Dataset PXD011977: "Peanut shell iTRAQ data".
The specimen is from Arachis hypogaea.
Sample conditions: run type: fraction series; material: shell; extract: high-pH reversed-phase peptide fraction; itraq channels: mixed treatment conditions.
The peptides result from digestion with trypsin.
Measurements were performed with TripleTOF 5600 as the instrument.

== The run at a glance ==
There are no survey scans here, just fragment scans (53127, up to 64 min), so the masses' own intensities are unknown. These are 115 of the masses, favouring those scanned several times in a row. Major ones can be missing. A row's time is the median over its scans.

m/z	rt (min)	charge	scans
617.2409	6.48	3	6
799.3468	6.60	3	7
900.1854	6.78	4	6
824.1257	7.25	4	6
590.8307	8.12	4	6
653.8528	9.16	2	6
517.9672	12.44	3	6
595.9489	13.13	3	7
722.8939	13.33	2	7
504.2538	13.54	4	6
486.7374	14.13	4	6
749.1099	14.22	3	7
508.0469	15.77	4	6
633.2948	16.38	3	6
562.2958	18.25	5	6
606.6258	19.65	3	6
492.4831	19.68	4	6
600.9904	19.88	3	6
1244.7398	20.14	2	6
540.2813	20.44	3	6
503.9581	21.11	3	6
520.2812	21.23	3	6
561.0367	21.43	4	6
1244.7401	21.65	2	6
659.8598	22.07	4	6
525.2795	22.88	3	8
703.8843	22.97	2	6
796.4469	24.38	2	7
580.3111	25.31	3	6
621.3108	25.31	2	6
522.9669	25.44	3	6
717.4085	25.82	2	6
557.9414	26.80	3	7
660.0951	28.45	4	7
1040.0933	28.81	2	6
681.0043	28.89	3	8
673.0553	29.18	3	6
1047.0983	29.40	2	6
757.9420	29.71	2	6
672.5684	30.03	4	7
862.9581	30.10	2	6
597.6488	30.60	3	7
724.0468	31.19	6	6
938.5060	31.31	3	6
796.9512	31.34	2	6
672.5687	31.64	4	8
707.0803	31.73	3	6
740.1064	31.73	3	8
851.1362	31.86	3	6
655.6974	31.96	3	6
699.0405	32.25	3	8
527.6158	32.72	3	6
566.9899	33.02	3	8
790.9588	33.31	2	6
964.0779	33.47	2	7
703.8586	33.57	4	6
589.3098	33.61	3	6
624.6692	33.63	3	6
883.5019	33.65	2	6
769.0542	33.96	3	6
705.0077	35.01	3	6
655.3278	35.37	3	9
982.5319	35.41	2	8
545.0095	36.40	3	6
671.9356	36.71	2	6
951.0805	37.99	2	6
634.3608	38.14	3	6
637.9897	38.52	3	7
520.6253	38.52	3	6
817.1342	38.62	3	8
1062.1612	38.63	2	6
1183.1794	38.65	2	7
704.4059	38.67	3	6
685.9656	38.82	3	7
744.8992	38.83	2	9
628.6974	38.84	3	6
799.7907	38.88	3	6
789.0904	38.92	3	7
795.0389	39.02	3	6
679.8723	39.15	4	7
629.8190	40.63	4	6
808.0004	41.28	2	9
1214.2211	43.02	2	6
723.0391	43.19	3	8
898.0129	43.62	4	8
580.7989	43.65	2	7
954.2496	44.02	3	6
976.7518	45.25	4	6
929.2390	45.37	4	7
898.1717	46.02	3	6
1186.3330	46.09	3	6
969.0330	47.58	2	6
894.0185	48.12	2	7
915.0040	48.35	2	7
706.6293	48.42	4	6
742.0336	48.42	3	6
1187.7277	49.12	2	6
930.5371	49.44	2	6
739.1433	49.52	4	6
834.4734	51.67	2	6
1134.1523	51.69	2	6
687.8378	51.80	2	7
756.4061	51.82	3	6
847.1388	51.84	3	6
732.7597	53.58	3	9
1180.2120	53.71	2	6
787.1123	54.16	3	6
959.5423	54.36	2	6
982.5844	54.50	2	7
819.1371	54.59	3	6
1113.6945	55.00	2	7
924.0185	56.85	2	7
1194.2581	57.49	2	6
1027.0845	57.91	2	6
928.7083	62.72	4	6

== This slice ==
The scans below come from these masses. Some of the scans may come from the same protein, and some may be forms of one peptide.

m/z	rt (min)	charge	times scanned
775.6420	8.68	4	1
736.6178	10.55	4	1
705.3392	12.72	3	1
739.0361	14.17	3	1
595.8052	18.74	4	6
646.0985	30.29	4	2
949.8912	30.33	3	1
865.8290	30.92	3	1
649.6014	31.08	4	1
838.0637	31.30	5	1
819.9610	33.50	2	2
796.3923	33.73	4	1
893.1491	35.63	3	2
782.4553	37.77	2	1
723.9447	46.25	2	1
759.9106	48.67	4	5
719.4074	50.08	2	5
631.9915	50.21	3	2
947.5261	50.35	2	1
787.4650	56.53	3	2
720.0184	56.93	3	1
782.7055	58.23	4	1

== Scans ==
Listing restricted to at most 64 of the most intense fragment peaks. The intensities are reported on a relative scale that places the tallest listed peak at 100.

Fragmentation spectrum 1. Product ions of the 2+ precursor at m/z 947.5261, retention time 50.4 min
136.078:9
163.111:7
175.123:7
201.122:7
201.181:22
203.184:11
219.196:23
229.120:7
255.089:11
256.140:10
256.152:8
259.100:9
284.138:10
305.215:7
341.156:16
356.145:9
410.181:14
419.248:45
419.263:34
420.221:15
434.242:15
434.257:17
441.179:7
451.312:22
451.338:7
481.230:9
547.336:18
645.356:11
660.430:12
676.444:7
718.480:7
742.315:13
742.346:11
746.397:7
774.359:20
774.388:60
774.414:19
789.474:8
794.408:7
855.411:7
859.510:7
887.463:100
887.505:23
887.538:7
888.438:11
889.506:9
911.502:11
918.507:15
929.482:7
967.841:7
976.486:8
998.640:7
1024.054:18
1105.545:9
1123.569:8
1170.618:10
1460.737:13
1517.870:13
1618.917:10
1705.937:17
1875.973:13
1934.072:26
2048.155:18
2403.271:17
Leading candidate: [+304.2054]-ELLEELASLGDTSGR
Estimated probability: 0.90
Assignments: 305.215: cleaved tag, 420.221: y4, 434.257: b1, 547.336: b2, 660.430: b3, 774.388: y8-18, 789.474: b4, 918.507: b5, 1105.545: y11, 1460.737: y14

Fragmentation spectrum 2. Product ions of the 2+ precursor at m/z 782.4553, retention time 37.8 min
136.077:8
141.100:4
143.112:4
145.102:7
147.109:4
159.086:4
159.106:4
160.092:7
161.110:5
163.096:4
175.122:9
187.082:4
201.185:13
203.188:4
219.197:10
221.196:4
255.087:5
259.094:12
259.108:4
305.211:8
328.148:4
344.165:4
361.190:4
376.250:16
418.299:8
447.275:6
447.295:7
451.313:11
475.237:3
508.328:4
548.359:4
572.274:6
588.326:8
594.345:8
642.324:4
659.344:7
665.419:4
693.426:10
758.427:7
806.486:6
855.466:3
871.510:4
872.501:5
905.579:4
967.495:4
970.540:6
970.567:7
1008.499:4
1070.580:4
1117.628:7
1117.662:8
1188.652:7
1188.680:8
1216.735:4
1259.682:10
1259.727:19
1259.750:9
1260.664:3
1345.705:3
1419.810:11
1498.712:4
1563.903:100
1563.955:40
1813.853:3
Leading candidate: [+304.2054]-AAFVLVAGGLGER
Estimated probability: 0.99
Assignments: 175.122: y1, 305.211: cleaved tag, 376.250: b1, 447.295: b2, 594.345: b3, 642.324: y7-17, 659.344: y7, 693.426: b4, 758.427: y8, 871.510: y9, 905.579: b6, 970.567: y10, 1117.628: y11, 1188.680: y12

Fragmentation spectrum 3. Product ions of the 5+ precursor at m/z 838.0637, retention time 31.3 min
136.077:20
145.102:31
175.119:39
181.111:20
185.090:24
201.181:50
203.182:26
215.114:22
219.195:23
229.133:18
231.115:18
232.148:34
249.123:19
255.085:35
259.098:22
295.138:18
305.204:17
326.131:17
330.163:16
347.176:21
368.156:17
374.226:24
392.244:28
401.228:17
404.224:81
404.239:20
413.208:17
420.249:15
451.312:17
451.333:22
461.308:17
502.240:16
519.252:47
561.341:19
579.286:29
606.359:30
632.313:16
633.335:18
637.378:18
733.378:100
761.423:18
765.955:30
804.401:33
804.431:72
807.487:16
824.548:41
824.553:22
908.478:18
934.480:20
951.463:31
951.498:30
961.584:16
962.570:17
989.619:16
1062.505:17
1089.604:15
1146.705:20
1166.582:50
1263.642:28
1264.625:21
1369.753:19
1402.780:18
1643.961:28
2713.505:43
Leading candidate: [+304.2054]-SK[+304.2054]PPQQQQLYQPFRPPPSPLPSQFATLDTAGR
Estimated probability: 0.90
Assignments: 136.077: imm. Y, 175.119: y1, 215.114: y2-17, 392.244: b1, 401.228: internal PFR, 404.224: y4, 461.308: b3^2+, 519.252: y5, 579.286: internal PPQQQ, 632.313: y12^2+, 733.378: y7, 765.955: b8^2+, 804.431: y8, 824.548: b2, 934.480: y9-17, 951.498: y9, 1062.505: y10-17, 1146.705: b5, 1166.582: y11, 1263.642: y12, 1643.961: b9, 2713.505: b18

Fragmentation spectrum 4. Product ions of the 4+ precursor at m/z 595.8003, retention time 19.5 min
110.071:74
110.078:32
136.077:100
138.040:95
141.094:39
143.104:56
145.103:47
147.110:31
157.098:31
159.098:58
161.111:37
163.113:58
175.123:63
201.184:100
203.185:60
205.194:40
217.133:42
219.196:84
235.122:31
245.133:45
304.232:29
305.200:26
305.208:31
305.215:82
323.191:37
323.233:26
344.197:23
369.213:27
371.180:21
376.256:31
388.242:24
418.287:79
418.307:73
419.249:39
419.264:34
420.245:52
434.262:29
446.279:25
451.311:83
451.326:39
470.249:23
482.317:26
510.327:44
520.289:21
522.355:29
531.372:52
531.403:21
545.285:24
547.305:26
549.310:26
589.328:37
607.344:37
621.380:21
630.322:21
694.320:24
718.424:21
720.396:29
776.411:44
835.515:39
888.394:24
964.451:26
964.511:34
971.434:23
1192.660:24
Leading candidate: [+304.2054]-NQTQIPFVIM[+15.9949]TSDDTHGR
Estimated probability: 0.90
Assignments: 110.071: imm. H, 305.208: cleaved tag, 419.249: b1, 470.249: y4, 547.305: b2, 776.411: b4, 888.394: y8

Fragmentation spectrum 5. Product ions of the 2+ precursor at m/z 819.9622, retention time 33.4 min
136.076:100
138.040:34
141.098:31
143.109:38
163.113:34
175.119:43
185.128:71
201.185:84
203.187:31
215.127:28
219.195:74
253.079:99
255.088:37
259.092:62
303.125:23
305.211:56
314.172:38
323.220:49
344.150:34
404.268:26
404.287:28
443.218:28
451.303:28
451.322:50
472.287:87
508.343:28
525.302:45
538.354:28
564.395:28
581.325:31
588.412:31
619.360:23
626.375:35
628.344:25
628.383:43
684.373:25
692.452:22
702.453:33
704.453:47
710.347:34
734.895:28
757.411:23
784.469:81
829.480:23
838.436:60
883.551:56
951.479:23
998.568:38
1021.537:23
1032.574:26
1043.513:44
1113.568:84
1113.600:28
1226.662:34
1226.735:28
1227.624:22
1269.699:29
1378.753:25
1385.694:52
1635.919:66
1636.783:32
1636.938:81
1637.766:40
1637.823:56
Leading candidate: LAEVLDDVGVGVPLSR
Estimated probability: 0.99
Assignments: 175.119: y1, 185.128: b2, 314.172: b3, 472.287: y4, 628.383: y6, 784.469: y8, 883.551: y9, 998.568: y10, 1113.600: y11, 1226.662: y12

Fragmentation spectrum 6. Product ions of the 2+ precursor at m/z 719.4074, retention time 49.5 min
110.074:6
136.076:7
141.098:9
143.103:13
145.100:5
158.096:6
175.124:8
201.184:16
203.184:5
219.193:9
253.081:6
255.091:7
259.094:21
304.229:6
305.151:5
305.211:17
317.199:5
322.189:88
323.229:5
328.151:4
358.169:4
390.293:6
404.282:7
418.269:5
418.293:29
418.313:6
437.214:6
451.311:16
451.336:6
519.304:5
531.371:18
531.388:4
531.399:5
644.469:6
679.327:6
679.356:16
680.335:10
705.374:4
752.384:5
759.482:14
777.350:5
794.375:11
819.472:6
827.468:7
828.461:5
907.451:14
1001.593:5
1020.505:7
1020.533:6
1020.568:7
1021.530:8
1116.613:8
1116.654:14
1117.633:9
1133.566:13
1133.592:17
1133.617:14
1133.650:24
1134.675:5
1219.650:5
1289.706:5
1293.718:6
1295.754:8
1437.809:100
Leading candidate: [+304.2054]-LILDIEDFR
Estimated probability: 0.99
Assignments: 305.211: cleaved tag, 322.189: y2, 418.293: b1, 437.214: y3, 531.388: b2, 644.469: b3, 759.482: b4, 777.350: y6-17, 794.375: y6, 907.451: y7, 1020.533: y8, 1116.654: b7

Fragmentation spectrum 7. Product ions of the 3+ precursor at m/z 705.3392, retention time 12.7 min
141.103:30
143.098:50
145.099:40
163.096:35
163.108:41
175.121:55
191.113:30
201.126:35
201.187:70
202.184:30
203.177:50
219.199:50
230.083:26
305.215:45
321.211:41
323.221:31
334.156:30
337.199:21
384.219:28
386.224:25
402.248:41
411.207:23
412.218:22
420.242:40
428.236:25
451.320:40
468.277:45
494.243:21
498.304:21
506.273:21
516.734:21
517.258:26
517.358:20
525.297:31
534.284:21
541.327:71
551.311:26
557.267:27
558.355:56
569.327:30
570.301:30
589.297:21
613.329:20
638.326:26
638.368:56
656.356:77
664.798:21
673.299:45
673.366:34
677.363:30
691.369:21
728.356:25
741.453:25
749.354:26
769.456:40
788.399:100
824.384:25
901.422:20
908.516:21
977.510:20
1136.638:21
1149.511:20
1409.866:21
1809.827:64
Leading candidate: [+304.2054]-YTSLPTDEDDDIRNR
Estimated probability: 0.99
Assignments: 175.121: y1, 305.215: cleaved tag, 428.236: y3-17, 468.277: b1, 516.734: y8^2+, 541.327: a2, 551.311: b2-18, 558.355: y4, 569.327: b2, 656.356: b3, 664.798: y11-17^2+, 673.299: y11^2+, 673.366: y5, 788.399: y6

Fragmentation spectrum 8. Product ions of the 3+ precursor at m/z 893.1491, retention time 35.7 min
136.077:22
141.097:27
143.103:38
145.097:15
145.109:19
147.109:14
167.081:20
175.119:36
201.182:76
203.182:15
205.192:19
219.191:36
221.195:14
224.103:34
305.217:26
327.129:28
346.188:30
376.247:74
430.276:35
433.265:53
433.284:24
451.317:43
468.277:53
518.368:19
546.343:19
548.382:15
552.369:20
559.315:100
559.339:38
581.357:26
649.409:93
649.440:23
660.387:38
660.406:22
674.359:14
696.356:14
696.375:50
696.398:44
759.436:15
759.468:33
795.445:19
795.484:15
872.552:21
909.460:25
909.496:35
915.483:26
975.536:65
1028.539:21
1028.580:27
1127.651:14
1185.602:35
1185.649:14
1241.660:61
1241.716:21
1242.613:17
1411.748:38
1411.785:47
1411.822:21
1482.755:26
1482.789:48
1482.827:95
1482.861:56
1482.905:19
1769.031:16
Leading candidate: [+304.2054]-YIDVNFEGPSLYPNDPTK[+304.2054]
Estimated probability: 0.99
Assignments: 136.077: imm. Y, 327.129: internal PND, 451.317: y1, 468.277: b1, 552.369: y2, 581.357: b2, 649.409: y3, 696.398: b3, 795.445: b4, 909.496: b5, 975.536: y6, 1185.602: b7, 1242.613: b8
Apparently also in the isolation window: [+304.2054]-AGINVIQIDEAALR, charge 2, m/z 894.03; its peaks: 175.119: y1, 430.276: y4, 559.315: y5, 759.468: b5, 872.552: b6, 915.483: y8, 1411.785: y13

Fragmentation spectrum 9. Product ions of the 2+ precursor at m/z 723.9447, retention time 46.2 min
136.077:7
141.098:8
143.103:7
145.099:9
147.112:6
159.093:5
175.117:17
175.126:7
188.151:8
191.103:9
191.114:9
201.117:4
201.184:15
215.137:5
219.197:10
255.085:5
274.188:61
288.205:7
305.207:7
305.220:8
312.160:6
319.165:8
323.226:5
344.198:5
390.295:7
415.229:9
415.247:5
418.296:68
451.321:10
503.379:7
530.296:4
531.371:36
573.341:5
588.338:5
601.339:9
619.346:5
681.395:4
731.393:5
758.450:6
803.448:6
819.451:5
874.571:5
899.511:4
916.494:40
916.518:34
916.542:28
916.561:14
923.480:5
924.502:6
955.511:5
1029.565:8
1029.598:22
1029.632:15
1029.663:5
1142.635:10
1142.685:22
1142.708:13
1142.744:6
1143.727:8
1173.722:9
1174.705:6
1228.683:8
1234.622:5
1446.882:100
Leading candidate: [+304.2054]-LIPFVALDVR
Estimated probability: 0.50
Assignments: 175.117: y1, 274.188: y2, 344.198: internal PFV, 390.295: a1, 415.229: internal PFVA, 418.296: b1, 503.379: a2, 531.371: b2, 573.341: y5, 874.571: b5, 899.511: y8-17, 916.518: y8, 1029.598: y9, 1173.722: b8

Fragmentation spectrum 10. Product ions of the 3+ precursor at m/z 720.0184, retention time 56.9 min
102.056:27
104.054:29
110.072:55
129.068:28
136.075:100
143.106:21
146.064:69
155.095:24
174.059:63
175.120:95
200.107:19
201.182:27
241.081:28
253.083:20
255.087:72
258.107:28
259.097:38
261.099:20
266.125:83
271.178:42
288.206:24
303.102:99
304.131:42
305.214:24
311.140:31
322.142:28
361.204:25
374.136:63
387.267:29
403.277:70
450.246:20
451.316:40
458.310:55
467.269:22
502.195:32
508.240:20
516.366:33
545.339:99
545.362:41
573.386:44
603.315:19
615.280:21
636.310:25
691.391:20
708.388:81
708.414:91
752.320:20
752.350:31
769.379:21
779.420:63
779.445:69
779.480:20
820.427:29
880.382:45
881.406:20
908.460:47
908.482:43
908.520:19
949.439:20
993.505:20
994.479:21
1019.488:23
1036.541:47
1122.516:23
Leading candidate: [+42.0106]-MEAQIHQLEQEAYSAVLR
Estimated probability: 0.99
Assignments: 102.056: imm. E, 104.054: imm. M, 110.072: imm. H, 136.075: imm. Y, 146.064: a1, 174.059: b1, 175.120: y1, 258.107: internal EQ, 266.125: internal HQ, 271.178: y2-17, 288.206: y2, 303.102: b2, 304.131: internal AYS-18, 322.142: internal AYS, 374.136: b3, 387.267: y3, 450.246: internal AQIH, 458.310: y4, 502.195: b4, 545.339: y5, 615.280: b5, 708.414: y6, 752.350: b6, 779.445: y7, 820.427: y14-17^2+, 880.382: b7, 908.482: y8, 1036.541: y9, 1122.516: b9

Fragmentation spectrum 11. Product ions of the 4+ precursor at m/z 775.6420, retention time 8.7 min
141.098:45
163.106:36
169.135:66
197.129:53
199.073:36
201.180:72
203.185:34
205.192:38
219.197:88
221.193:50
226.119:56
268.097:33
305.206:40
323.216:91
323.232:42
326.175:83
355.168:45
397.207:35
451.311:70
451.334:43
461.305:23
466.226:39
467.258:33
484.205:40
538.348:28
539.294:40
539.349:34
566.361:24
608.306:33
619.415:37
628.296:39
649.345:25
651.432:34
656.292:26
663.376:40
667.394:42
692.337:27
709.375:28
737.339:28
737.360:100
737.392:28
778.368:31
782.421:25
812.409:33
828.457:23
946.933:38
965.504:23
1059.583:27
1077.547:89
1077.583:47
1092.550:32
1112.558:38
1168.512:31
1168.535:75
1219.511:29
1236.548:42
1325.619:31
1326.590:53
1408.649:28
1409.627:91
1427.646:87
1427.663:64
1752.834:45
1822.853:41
Leading candidate: [+304.2054]-RSDESSSNSATPVEASIPAQNTDK[+304.2054]
Estimated probability: 0.90
Assignments: 451.311: y1, 461.305: b1, 539.294: y7^2+, 663.376: b3, 667.394: y3, 828.457: y13-18^2+, 946.933: b16-17^2+, 1059.583: y7-18, 1077.583: y7, 1325.619: b10, 1408.649: b11-18, 1409.627: b11-17, 1822.853: b15

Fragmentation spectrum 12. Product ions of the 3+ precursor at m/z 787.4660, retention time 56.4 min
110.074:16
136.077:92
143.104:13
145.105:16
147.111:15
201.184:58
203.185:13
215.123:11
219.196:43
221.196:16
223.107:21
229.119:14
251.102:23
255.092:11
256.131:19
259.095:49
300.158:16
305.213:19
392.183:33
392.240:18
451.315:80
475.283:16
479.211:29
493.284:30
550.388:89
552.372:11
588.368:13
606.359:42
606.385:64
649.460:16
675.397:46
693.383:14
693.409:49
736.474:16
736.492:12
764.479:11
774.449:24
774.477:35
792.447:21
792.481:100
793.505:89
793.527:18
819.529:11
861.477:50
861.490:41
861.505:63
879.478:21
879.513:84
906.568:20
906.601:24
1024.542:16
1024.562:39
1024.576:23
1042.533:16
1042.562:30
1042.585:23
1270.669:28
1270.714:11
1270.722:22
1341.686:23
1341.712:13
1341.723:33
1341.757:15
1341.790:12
Leading candidate: [+304.2054]-STISVSYLDAILGSVVK[+304.2054]
Estimated probability: 0.99
Assignments: 136.077: imm. Y, 223.107: internal SY-28, 229.119: internal LD, 251.102: internal SY, 300.158: internal LDA, 305.213: cleaved tag, 392.183: internal YLD, 392.240: b1, 451.315: y1, 475.283: b2-18, 493.284: b2, 550.388: y2, 588.368: b3-18, 606.385: b3, 649.460: y3, 675.397: b4-18, 693.409: b4, 736.492: y4, 764.479: a5, 774.477: b5-18, 792.481: b5, 793.505: y5, 861.505: b6-18, 879.513: b6, 906.601: y6, 1024.562: b7-18, 1042.562: b7, 1270.669: b9, 1341.723: b10

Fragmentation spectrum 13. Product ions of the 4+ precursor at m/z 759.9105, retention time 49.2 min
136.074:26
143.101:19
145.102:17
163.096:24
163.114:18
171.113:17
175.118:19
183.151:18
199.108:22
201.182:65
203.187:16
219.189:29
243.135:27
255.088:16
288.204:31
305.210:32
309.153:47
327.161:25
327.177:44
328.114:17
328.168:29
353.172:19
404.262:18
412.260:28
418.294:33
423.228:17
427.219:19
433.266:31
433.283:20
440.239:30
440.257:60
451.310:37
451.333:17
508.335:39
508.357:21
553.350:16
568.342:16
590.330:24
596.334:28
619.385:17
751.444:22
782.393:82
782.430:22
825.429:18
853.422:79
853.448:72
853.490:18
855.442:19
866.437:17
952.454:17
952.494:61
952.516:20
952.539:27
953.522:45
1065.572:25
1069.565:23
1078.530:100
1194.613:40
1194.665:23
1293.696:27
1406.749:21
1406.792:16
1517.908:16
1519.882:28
Leading candidate: [+304.2054]-QYADAVIEVLPTQLIPDDNEGK[+304.2054]
Estimated probability: 0.99
Assignments: 136.074: imm. Y, 305.210: cleaved tag, 309.153: internal PTQ-18, 327.161: internal PTQ, 433.266: b1, 451.310: y1, 508.335: y2, 568.342: a2, 596.334: b2, 782.393: b4, 825.429: a5, 853.448: b5, 866.437: y5, 952.494: b6, 1065.572: b7, 1078.530: y7, 1194.613: b8, 1293.696: b9, 1406.792: b10

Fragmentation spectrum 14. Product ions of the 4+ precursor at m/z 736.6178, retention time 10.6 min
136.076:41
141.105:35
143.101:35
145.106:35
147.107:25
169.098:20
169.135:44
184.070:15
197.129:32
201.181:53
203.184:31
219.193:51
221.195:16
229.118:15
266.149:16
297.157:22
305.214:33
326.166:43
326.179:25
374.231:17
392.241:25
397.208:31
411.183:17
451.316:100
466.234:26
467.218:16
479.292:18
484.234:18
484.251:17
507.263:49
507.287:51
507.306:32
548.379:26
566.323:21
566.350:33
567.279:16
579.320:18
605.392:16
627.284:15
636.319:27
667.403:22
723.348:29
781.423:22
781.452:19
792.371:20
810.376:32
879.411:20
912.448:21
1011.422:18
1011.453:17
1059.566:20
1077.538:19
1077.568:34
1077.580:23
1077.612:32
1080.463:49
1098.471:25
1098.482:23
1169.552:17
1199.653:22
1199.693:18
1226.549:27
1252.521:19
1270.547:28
Relative to scan 11, this peptide measures about 156.10 Da lighter. Recurring here: that scan's y1, y3 and y7.
Leading candidate: [+304.2054]-SDESSSNSATPVEASIPAQNTDK[+304.2054]
Estimated probability: 0.99
Assignments: 297.157: internal PAQ, 305.214: cleaved tag, 392.241: b1, 397.208: internal PVEA, 451.316: y1, 507.263: b2, 566.350: y2, 636.319: b3, 667.403: y3, 723.348: b4, 781.423: y4, 792.371: b5-18, 810.376: b5, 879.411: b6-18, 1011.453: b7, 1059.566: y7-18, 1077.580: y7, 1080.463: b8-18, 1098.482: b8, 1270.547: b10

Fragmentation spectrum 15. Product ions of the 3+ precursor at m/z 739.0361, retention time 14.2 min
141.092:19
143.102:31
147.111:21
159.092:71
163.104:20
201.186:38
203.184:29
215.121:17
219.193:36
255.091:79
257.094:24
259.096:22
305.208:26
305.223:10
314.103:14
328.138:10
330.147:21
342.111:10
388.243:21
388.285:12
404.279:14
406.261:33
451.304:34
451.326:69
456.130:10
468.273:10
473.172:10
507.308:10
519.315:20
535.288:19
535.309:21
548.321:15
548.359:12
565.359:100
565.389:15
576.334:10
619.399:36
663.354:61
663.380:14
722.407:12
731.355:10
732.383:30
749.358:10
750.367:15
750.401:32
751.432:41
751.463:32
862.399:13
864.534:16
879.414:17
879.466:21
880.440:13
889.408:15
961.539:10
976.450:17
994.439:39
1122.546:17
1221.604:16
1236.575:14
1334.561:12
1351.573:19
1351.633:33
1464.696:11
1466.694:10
Leading candidate: [+304.2054]-TEQSEDQNDLWNK[+304.2054]
Estimated probability: 0.99
Assignments: 159.092: imm. W, 406.261: b1, 451.326: y1, 507.308: a2, 535.309: b2, 565.359: y2, 663.354: b3, 722.407: a4, 732.383: b4-18, 750.401: b4, 751.432: y3, 862.399: b5-17, 864.534: y4, 961.539: y5-18, 976.450: b6-18, 1122.546: b7, 1236.575: b8, 1334.561: b9-17, 1351.573: b9, 1464.696: b10

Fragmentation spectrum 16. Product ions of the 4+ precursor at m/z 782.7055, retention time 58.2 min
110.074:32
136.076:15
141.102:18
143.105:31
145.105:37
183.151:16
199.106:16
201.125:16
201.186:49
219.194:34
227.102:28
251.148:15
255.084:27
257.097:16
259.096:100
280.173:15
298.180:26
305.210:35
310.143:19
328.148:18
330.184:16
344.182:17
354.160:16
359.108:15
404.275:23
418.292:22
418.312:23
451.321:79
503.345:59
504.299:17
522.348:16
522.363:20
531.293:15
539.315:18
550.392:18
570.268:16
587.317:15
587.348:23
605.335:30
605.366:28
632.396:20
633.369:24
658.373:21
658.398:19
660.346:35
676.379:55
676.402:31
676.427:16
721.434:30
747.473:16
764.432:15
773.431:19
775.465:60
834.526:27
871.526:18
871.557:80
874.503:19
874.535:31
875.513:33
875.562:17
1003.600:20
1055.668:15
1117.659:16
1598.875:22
Leading candidate: [+304.2054]-AGATAVVPETLEPSLQLAAAVLAQAK[+304.2054]
Estimated probability: 0.90
Assignments: 451.321: y1, 504.299: b3, 522.363: y2, 587.348: b4-18, 605.366: b4, 658.373: b5-18, 676.402: b5, 747.473: a6, 775.465: b6, 834.526: y5, 874.535: b7

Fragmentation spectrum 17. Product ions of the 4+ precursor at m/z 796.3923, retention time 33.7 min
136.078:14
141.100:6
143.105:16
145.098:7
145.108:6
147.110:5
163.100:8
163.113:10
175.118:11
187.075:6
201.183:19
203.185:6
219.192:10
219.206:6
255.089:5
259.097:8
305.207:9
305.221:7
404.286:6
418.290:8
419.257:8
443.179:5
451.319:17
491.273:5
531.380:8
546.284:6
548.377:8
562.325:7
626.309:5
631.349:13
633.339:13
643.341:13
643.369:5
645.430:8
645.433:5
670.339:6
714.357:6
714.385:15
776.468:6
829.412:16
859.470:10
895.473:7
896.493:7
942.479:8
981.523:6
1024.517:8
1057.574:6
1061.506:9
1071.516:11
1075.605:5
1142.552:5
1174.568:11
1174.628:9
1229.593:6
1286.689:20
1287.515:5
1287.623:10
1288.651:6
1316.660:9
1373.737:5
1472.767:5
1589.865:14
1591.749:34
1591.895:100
Leading candidate: [+304.2054]-NVDYVEGSGEDAGLGVSSAELDAPLEER
Estimated probability: 0.90
Assignments: 136.078: imm. Y, 175.118: y1, 419.257: b1, 546.284: y4, 626.309: y5-17, 633.339: b3, 643.341: y5, 714.385: y6, 829.412: y7, 895.473: b5, 942.479: y8, 1024.517: b6, 1061.506: parent^3+, 1071.516: y9, 1142.552: y10, 1229.593: y11, 1591.749: parent^2+

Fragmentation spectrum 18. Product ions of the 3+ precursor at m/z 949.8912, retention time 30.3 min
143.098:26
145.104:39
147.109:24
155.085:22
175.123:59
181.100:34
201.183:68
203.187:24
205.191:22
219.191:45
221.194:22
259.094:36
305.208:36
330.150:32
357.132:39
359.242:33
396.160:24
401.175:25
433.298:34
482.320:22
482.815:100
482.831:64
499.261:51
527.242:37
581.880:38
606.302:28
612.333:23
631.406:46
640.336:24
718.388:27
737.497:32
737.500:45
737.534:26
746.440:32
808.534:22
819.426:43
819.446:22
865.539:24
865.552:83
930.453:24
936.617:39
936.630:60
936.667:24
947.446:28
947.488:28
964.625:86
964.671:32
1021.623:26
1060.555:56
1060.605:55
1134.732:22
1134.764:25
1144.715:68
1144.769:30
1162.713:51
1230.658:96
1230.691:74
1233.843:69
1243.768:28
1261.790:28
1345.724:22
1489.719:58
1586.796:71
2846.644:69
Leading candidate: [+304.2054]-K[+304.2054]AGVPTVPGSDGLLQTTEEAIR
Estimated probability: 0.90
Assignments: 359.242: y3, 433.298: b3^2+, 482.831: b4^2+, 527.242: internal PGSDGL, 581.880: b6^2+, 631.406: b7^2+, 737.500: b1, 819.426: y7, 930.453: y8-17, 947.488: y8, 964.625: b4, 1060.555: y9, 1144.715: b6-18, 1230.658: y11, 1261.790: b7, 1586.796: y15

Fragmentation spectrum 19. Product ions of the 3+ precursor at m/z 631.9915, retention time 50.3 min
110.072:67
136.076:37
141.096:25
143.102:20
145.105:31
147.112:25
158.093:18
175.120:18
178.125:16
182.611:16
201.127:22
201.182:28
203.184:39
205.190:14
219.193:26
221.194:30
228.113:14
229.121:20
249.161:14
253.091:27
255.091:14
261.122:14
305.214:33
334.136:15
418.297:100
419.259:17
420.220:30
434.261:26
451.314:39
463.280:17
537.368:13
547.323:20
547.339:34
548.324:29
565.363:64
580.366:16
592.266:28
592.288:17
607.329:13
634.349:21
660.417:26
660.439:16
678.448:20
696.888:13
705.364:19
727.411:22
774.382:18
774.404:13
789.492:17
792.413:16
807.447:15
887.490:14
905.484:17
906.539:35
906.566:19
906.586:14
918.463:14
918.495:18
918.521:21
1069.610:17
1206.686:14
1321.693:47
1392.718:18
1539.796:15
Same neutral mass as scan 1, at another charge and at about the same time. Shared peaks include that scan's b1, b2, b3, b5 and y4.
Leading candidate: [+304.2054]-ELLEELASLGDTSGR
Estimated probability: 0.99
Assignments: 158.093: y1-17, 175.120: y1, 305.214: cleaved tag, 420.220: y4, 434.261: b1, 547.339: b2, 592.266: y6, 660.417: b3, 705.364: y7, 774.382: y8-18, 918.521: b5

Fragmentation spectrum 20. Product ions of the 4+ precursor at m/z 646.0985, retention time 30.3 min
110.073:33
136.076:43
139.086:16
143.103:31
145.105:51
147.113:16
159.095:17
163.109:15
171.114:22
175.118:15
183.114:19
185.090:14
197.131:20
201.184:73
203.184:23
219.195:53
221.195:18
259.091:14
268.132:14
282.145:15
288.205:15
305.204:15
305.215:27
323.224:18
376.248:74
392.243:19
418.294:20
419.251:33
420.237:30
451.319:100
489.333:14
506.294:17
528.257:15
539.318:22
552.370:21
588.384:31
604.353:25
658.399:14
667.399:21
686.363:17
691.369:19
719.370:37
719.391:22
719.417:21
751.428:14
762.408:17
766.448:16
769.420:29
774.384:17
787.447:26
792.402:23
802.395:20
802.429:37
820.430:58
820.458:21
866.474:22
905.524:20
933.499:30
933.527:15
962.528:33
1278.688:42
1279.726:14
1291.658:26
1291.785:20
Leading candidate: [+304.2054]-ALDDTIITGVPTTIDYHK[+304.2054]
Estimated probability: 0.99
Assignments: 110.073: imm. H, 136.076: imm. Y, 305.215: cleaved tag, 376.248: b1, 451.319: y1, 489.333: b2, 588.384: y2, 604.353: b3, 719.391: b4, 751.428: y3, 802.429: b5-18, 820.430: b5, 866.474: y4, 905.524: a6, 933.527: b6, 962.528: y5-17, 1278.688: y8

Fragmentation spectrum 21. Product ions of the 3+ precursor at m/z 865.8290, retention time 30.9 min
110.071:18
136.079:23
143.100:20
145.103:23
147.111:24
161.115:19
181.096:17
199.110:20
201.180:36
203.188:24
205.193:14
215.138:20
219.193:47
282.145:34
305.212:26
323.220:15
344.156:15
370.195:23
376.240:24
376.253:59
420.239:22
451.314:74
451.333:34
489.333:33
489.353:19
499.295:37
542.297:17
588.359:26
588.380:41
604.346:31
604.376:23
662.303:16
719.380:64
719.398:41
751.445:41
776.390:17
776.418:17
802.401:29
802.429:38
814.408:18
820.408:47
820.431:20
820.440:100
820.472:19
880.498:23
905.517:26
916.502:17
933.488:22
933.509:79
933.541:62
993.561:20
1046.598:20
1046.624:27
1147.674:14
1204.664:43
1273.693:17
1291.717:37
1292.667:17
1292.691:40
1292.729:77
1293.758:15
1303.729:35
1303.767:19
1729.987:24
Leading candidate: [+304.2054]-ALDDTIITGVPTTIEYHK[+304.2054]
Estimated probability: 0.99
Assignments: 110.071: imm. H, 305.212: cleaved tag, 376.253: b1, 451.314: y1, 489.333: b2, 588.380: y2, 604.346: b3, 719.380: b4, 751.445: y3, 802.429: b5-18, 820.431: b5, 880.498: y4, 905.517: a6, 933.509: b6, 993.561: y5, 1046.598: b7, 1204.664: b9, 1292.729: y8, 1303.729: b10

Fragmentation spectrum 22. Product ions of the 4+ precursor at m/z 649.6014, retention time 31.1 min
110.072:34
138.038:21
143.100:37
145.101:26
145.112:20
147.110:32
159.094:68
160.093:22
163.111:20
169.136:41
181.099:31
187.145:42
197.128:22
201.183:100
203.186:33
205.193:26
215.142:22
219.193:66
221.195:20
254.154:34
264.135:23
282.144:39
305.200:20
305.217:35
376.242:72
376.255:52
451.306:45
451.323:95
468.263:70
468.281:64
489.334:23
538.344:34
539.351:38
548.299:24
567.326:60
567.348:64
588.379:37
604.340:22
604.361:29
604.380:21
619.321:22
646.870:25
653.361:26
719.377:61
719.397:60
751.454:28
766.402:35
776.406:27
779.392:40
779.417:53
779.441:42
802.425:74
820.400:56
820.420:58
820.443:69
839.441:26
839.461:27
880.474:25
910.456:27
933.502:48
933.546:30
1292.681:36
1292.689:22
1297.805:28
The same neutral mass as scan 21, at another charge and at about the same time. Recurring here: that scan's b2, b3, b4, b5, b6, y1, y2 and y3.
Leading candidate: [+304.2054]-ALDDTIITGVPTTIEYHK[+304.2054]
Estimated probability: 0.99
Assignments: 110.072: imm. H, 254.154: internal GVP, 305.217: cleaved tag, 376.255: b1, 451.323: y1, 489.334: b2, 588.379: y2, 604.361: b3, 646.870: y8^2+, 719.397: b4, 751.454: y3, 802.425: b5-18, 820.443: b5, 880.474: y4, 933.502: b6

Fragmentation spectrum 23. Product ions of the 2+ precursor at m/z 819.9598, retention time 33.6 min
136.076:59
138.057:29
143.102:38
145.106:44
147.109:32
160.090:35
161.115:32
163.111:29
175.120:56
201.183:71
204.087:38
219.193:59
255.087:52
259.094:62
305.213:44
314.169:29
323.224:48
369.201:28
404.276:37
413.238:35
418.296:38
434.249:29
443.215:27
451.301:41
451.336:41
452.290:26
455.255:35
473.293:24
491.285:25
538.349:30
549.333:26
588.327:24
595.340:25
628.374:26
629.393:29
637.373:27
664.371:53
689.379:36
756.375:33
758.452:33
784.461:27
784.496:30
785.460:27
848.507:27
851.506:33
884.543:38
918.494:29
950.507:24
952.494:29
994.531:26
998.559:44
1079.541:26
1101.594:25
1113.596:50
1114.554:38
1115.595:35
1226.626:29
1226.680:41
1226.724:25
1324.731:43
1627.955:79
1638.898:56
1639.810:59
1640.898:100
The same precursor as scan 5 and at about the same time. Recurring here: that scan's b3, y1, y6, y8, y10, y11 and y12.
Leading candidate: LAEVLDDVGVGVPLSR
Estimated probability: 0.99
Assignments: 175.120: y1, 314.169: b3, 413.238: b4, 455.255: y4-17, 628.374: y6, 756.375: b7, 784.461: y8, 785.460: y8 isotope, 998.559: y10, 1113.596: y11, 1226.680: y12, 1638.898: parent

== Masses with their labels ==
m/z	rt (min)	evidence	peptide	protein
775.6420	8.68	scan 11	[+304.2054]-RSDESSSNSATPVEASIPAQNTDK[+304.2054]	Uncharacterized protein (A0A444XVD7)
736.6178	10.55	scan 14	[+304.2054]-SDESSSNSATPVEASIPAQNTDK[+304.2054]	Uncharacterized protein (A0A444XVD7)
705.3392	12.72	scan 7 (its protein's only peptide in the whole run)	[+304.2054]-YTSLPTDEDDDIRNR	Uncharacterized protein (A0A444YGC9) (rests on one peptide)
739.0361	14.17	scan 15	[+304.2054]-TEQSEDQNDLWNK[+304.2054]	Chaperone protein DnaJ (A0A445CIN8)
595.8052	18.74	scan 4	[+304.2054]-NQTQIPFVIM[+15.9949]TSDDTHGR	UTP-monosaccharide-1-phosphate uridylyltransferase (A0A445BST8)
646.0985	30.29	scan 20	[+304.2054]-ALDDTIITGVPTTIDYHK[+304.2054]	a variant or close relative of biotin carboxylase (A0A445DVB4)
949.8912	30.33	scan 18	[+304.2054]-K[+304.2054]AGVPTVPGSDGLLQTTEEAIR	a variant or close relative of biotin carboxylase (A0A445DVB4)
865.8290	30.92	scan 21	[+304.2054]-ALDDTIITGVPTTIEYHK[+304.2054]	biotin carboxylase (A0A445DVB4)
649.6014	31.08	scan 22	[+304.2054]-ALDDTIITGVPTTIEYHK[+304.2054]	biotin carboxylase (A0A445DVB4)
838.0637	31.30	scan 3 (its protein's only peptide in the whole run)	[+304.2054]-SK[+304.2054]PPQQQQLYQPFRPPPSPLPSQFATLDTAGR	Rubisco accumulation factor 1 C-terminal domain-containing protein (A0A445AKK3) (rests on one peptide)
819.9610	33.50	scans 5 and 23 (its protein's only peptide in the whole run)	LAEVLDDVGVGVPLSR	C2 domain-containing protein (A0A445CZ41) (rests on one peptide)
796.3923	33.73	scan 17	[+304.2054]-NVDYVEGSGEDAGLGVSSAELDAPLEER	RCK N-terminal domain-containing protein (A0A445DDF7)
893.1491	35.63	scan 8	[+304.2054]-YIDVNFEGPSLYPNDPTK[+304.2054]	glutathione transferase (A0A444YMV2)
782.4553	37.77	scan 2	[+304.2054]-AAFVLVAGGLGER	UTP-monosaccharide-1-phosphate uridylyltransferase (A0A445BST8)
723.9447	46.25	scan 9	[+304.2054]-LIPFVALDVR (uncertain)	RCK N-terminal domain-containing protein (A0A445DDF7), if the peptide is right
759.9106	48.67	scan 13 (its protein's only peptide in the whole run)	[+304.2054]-QYADAVIEVLPTQLIPDDNEGK[+304.2054]	Phosphoribulokinase (A0A444WVJ5) (rests on one peptide)
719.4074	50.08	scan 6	[+304.2054]-LILDIEDFR	biotin carboxylase (A0A445DVB4)
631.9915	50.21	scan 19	[+304.2054]-ELLEELASLGDTSGR	Chaperone protein DnaJ (A0A445CIN8)
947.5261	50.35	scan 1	[+304.2054]-ELLEELASLGDTSGR	Chaperone protein DnaJ (A0A445CIN8)
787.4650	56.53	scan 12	[+304.2054]-STISVSYLDAILGSVVK[+304.2054]	Chaperone protein DnaJ (A0A445CIN8)
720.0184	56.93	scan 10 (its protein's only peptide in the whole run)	[+42.0106]-MEAQIHQLEQEAYSAVLR	Protein EMSY-LIKE (A0A6B9V8K6) (rests on one peptide)
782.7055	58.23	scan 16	[+304.2054]-AGATAVVPETLEPSLQLAAAVLAQAK[+304.2054]	RCK N-terminal domain-containing protein (A0A445DDF7)

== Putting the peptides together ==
- Scans 1, 12, 15 and 19: 3 peptides of Chaperone protein DnaJ (Ahy_A07g037400, A0A445CIN8). These scans cover residues 346-362, 442-456 and 489-501 of its 521 residues.
- Scans 2 and 4: 2 peptides of UTP-monosaccharide-1-phosphate uridylyltransferase (Ahy_A08g038181, A0A445BST8). These scans cover residues 118-130 and 170-187 of its 612 residues.
- Scans 6, 18, 20, 21 and 22: 4 peptides of biotin carboxylase (Ahy_A03g013369, A0A445DVB4) or of its close relatives.
- Scans 11 and 14: 2 peptides of Uncharacterized protein (Ahy_B09g099951, A0A444XVD7). These scans cover residues 475-498 of its 617 residues.
- Scans 16 and 17: 2 peptides of RCK N-terminal domain-containing protein (Ahy_A04g018353, A0A445DDF7). These scans cover residues 112-139 and 1072-1097 of its 1160 residues. Scan 9 may belong here too.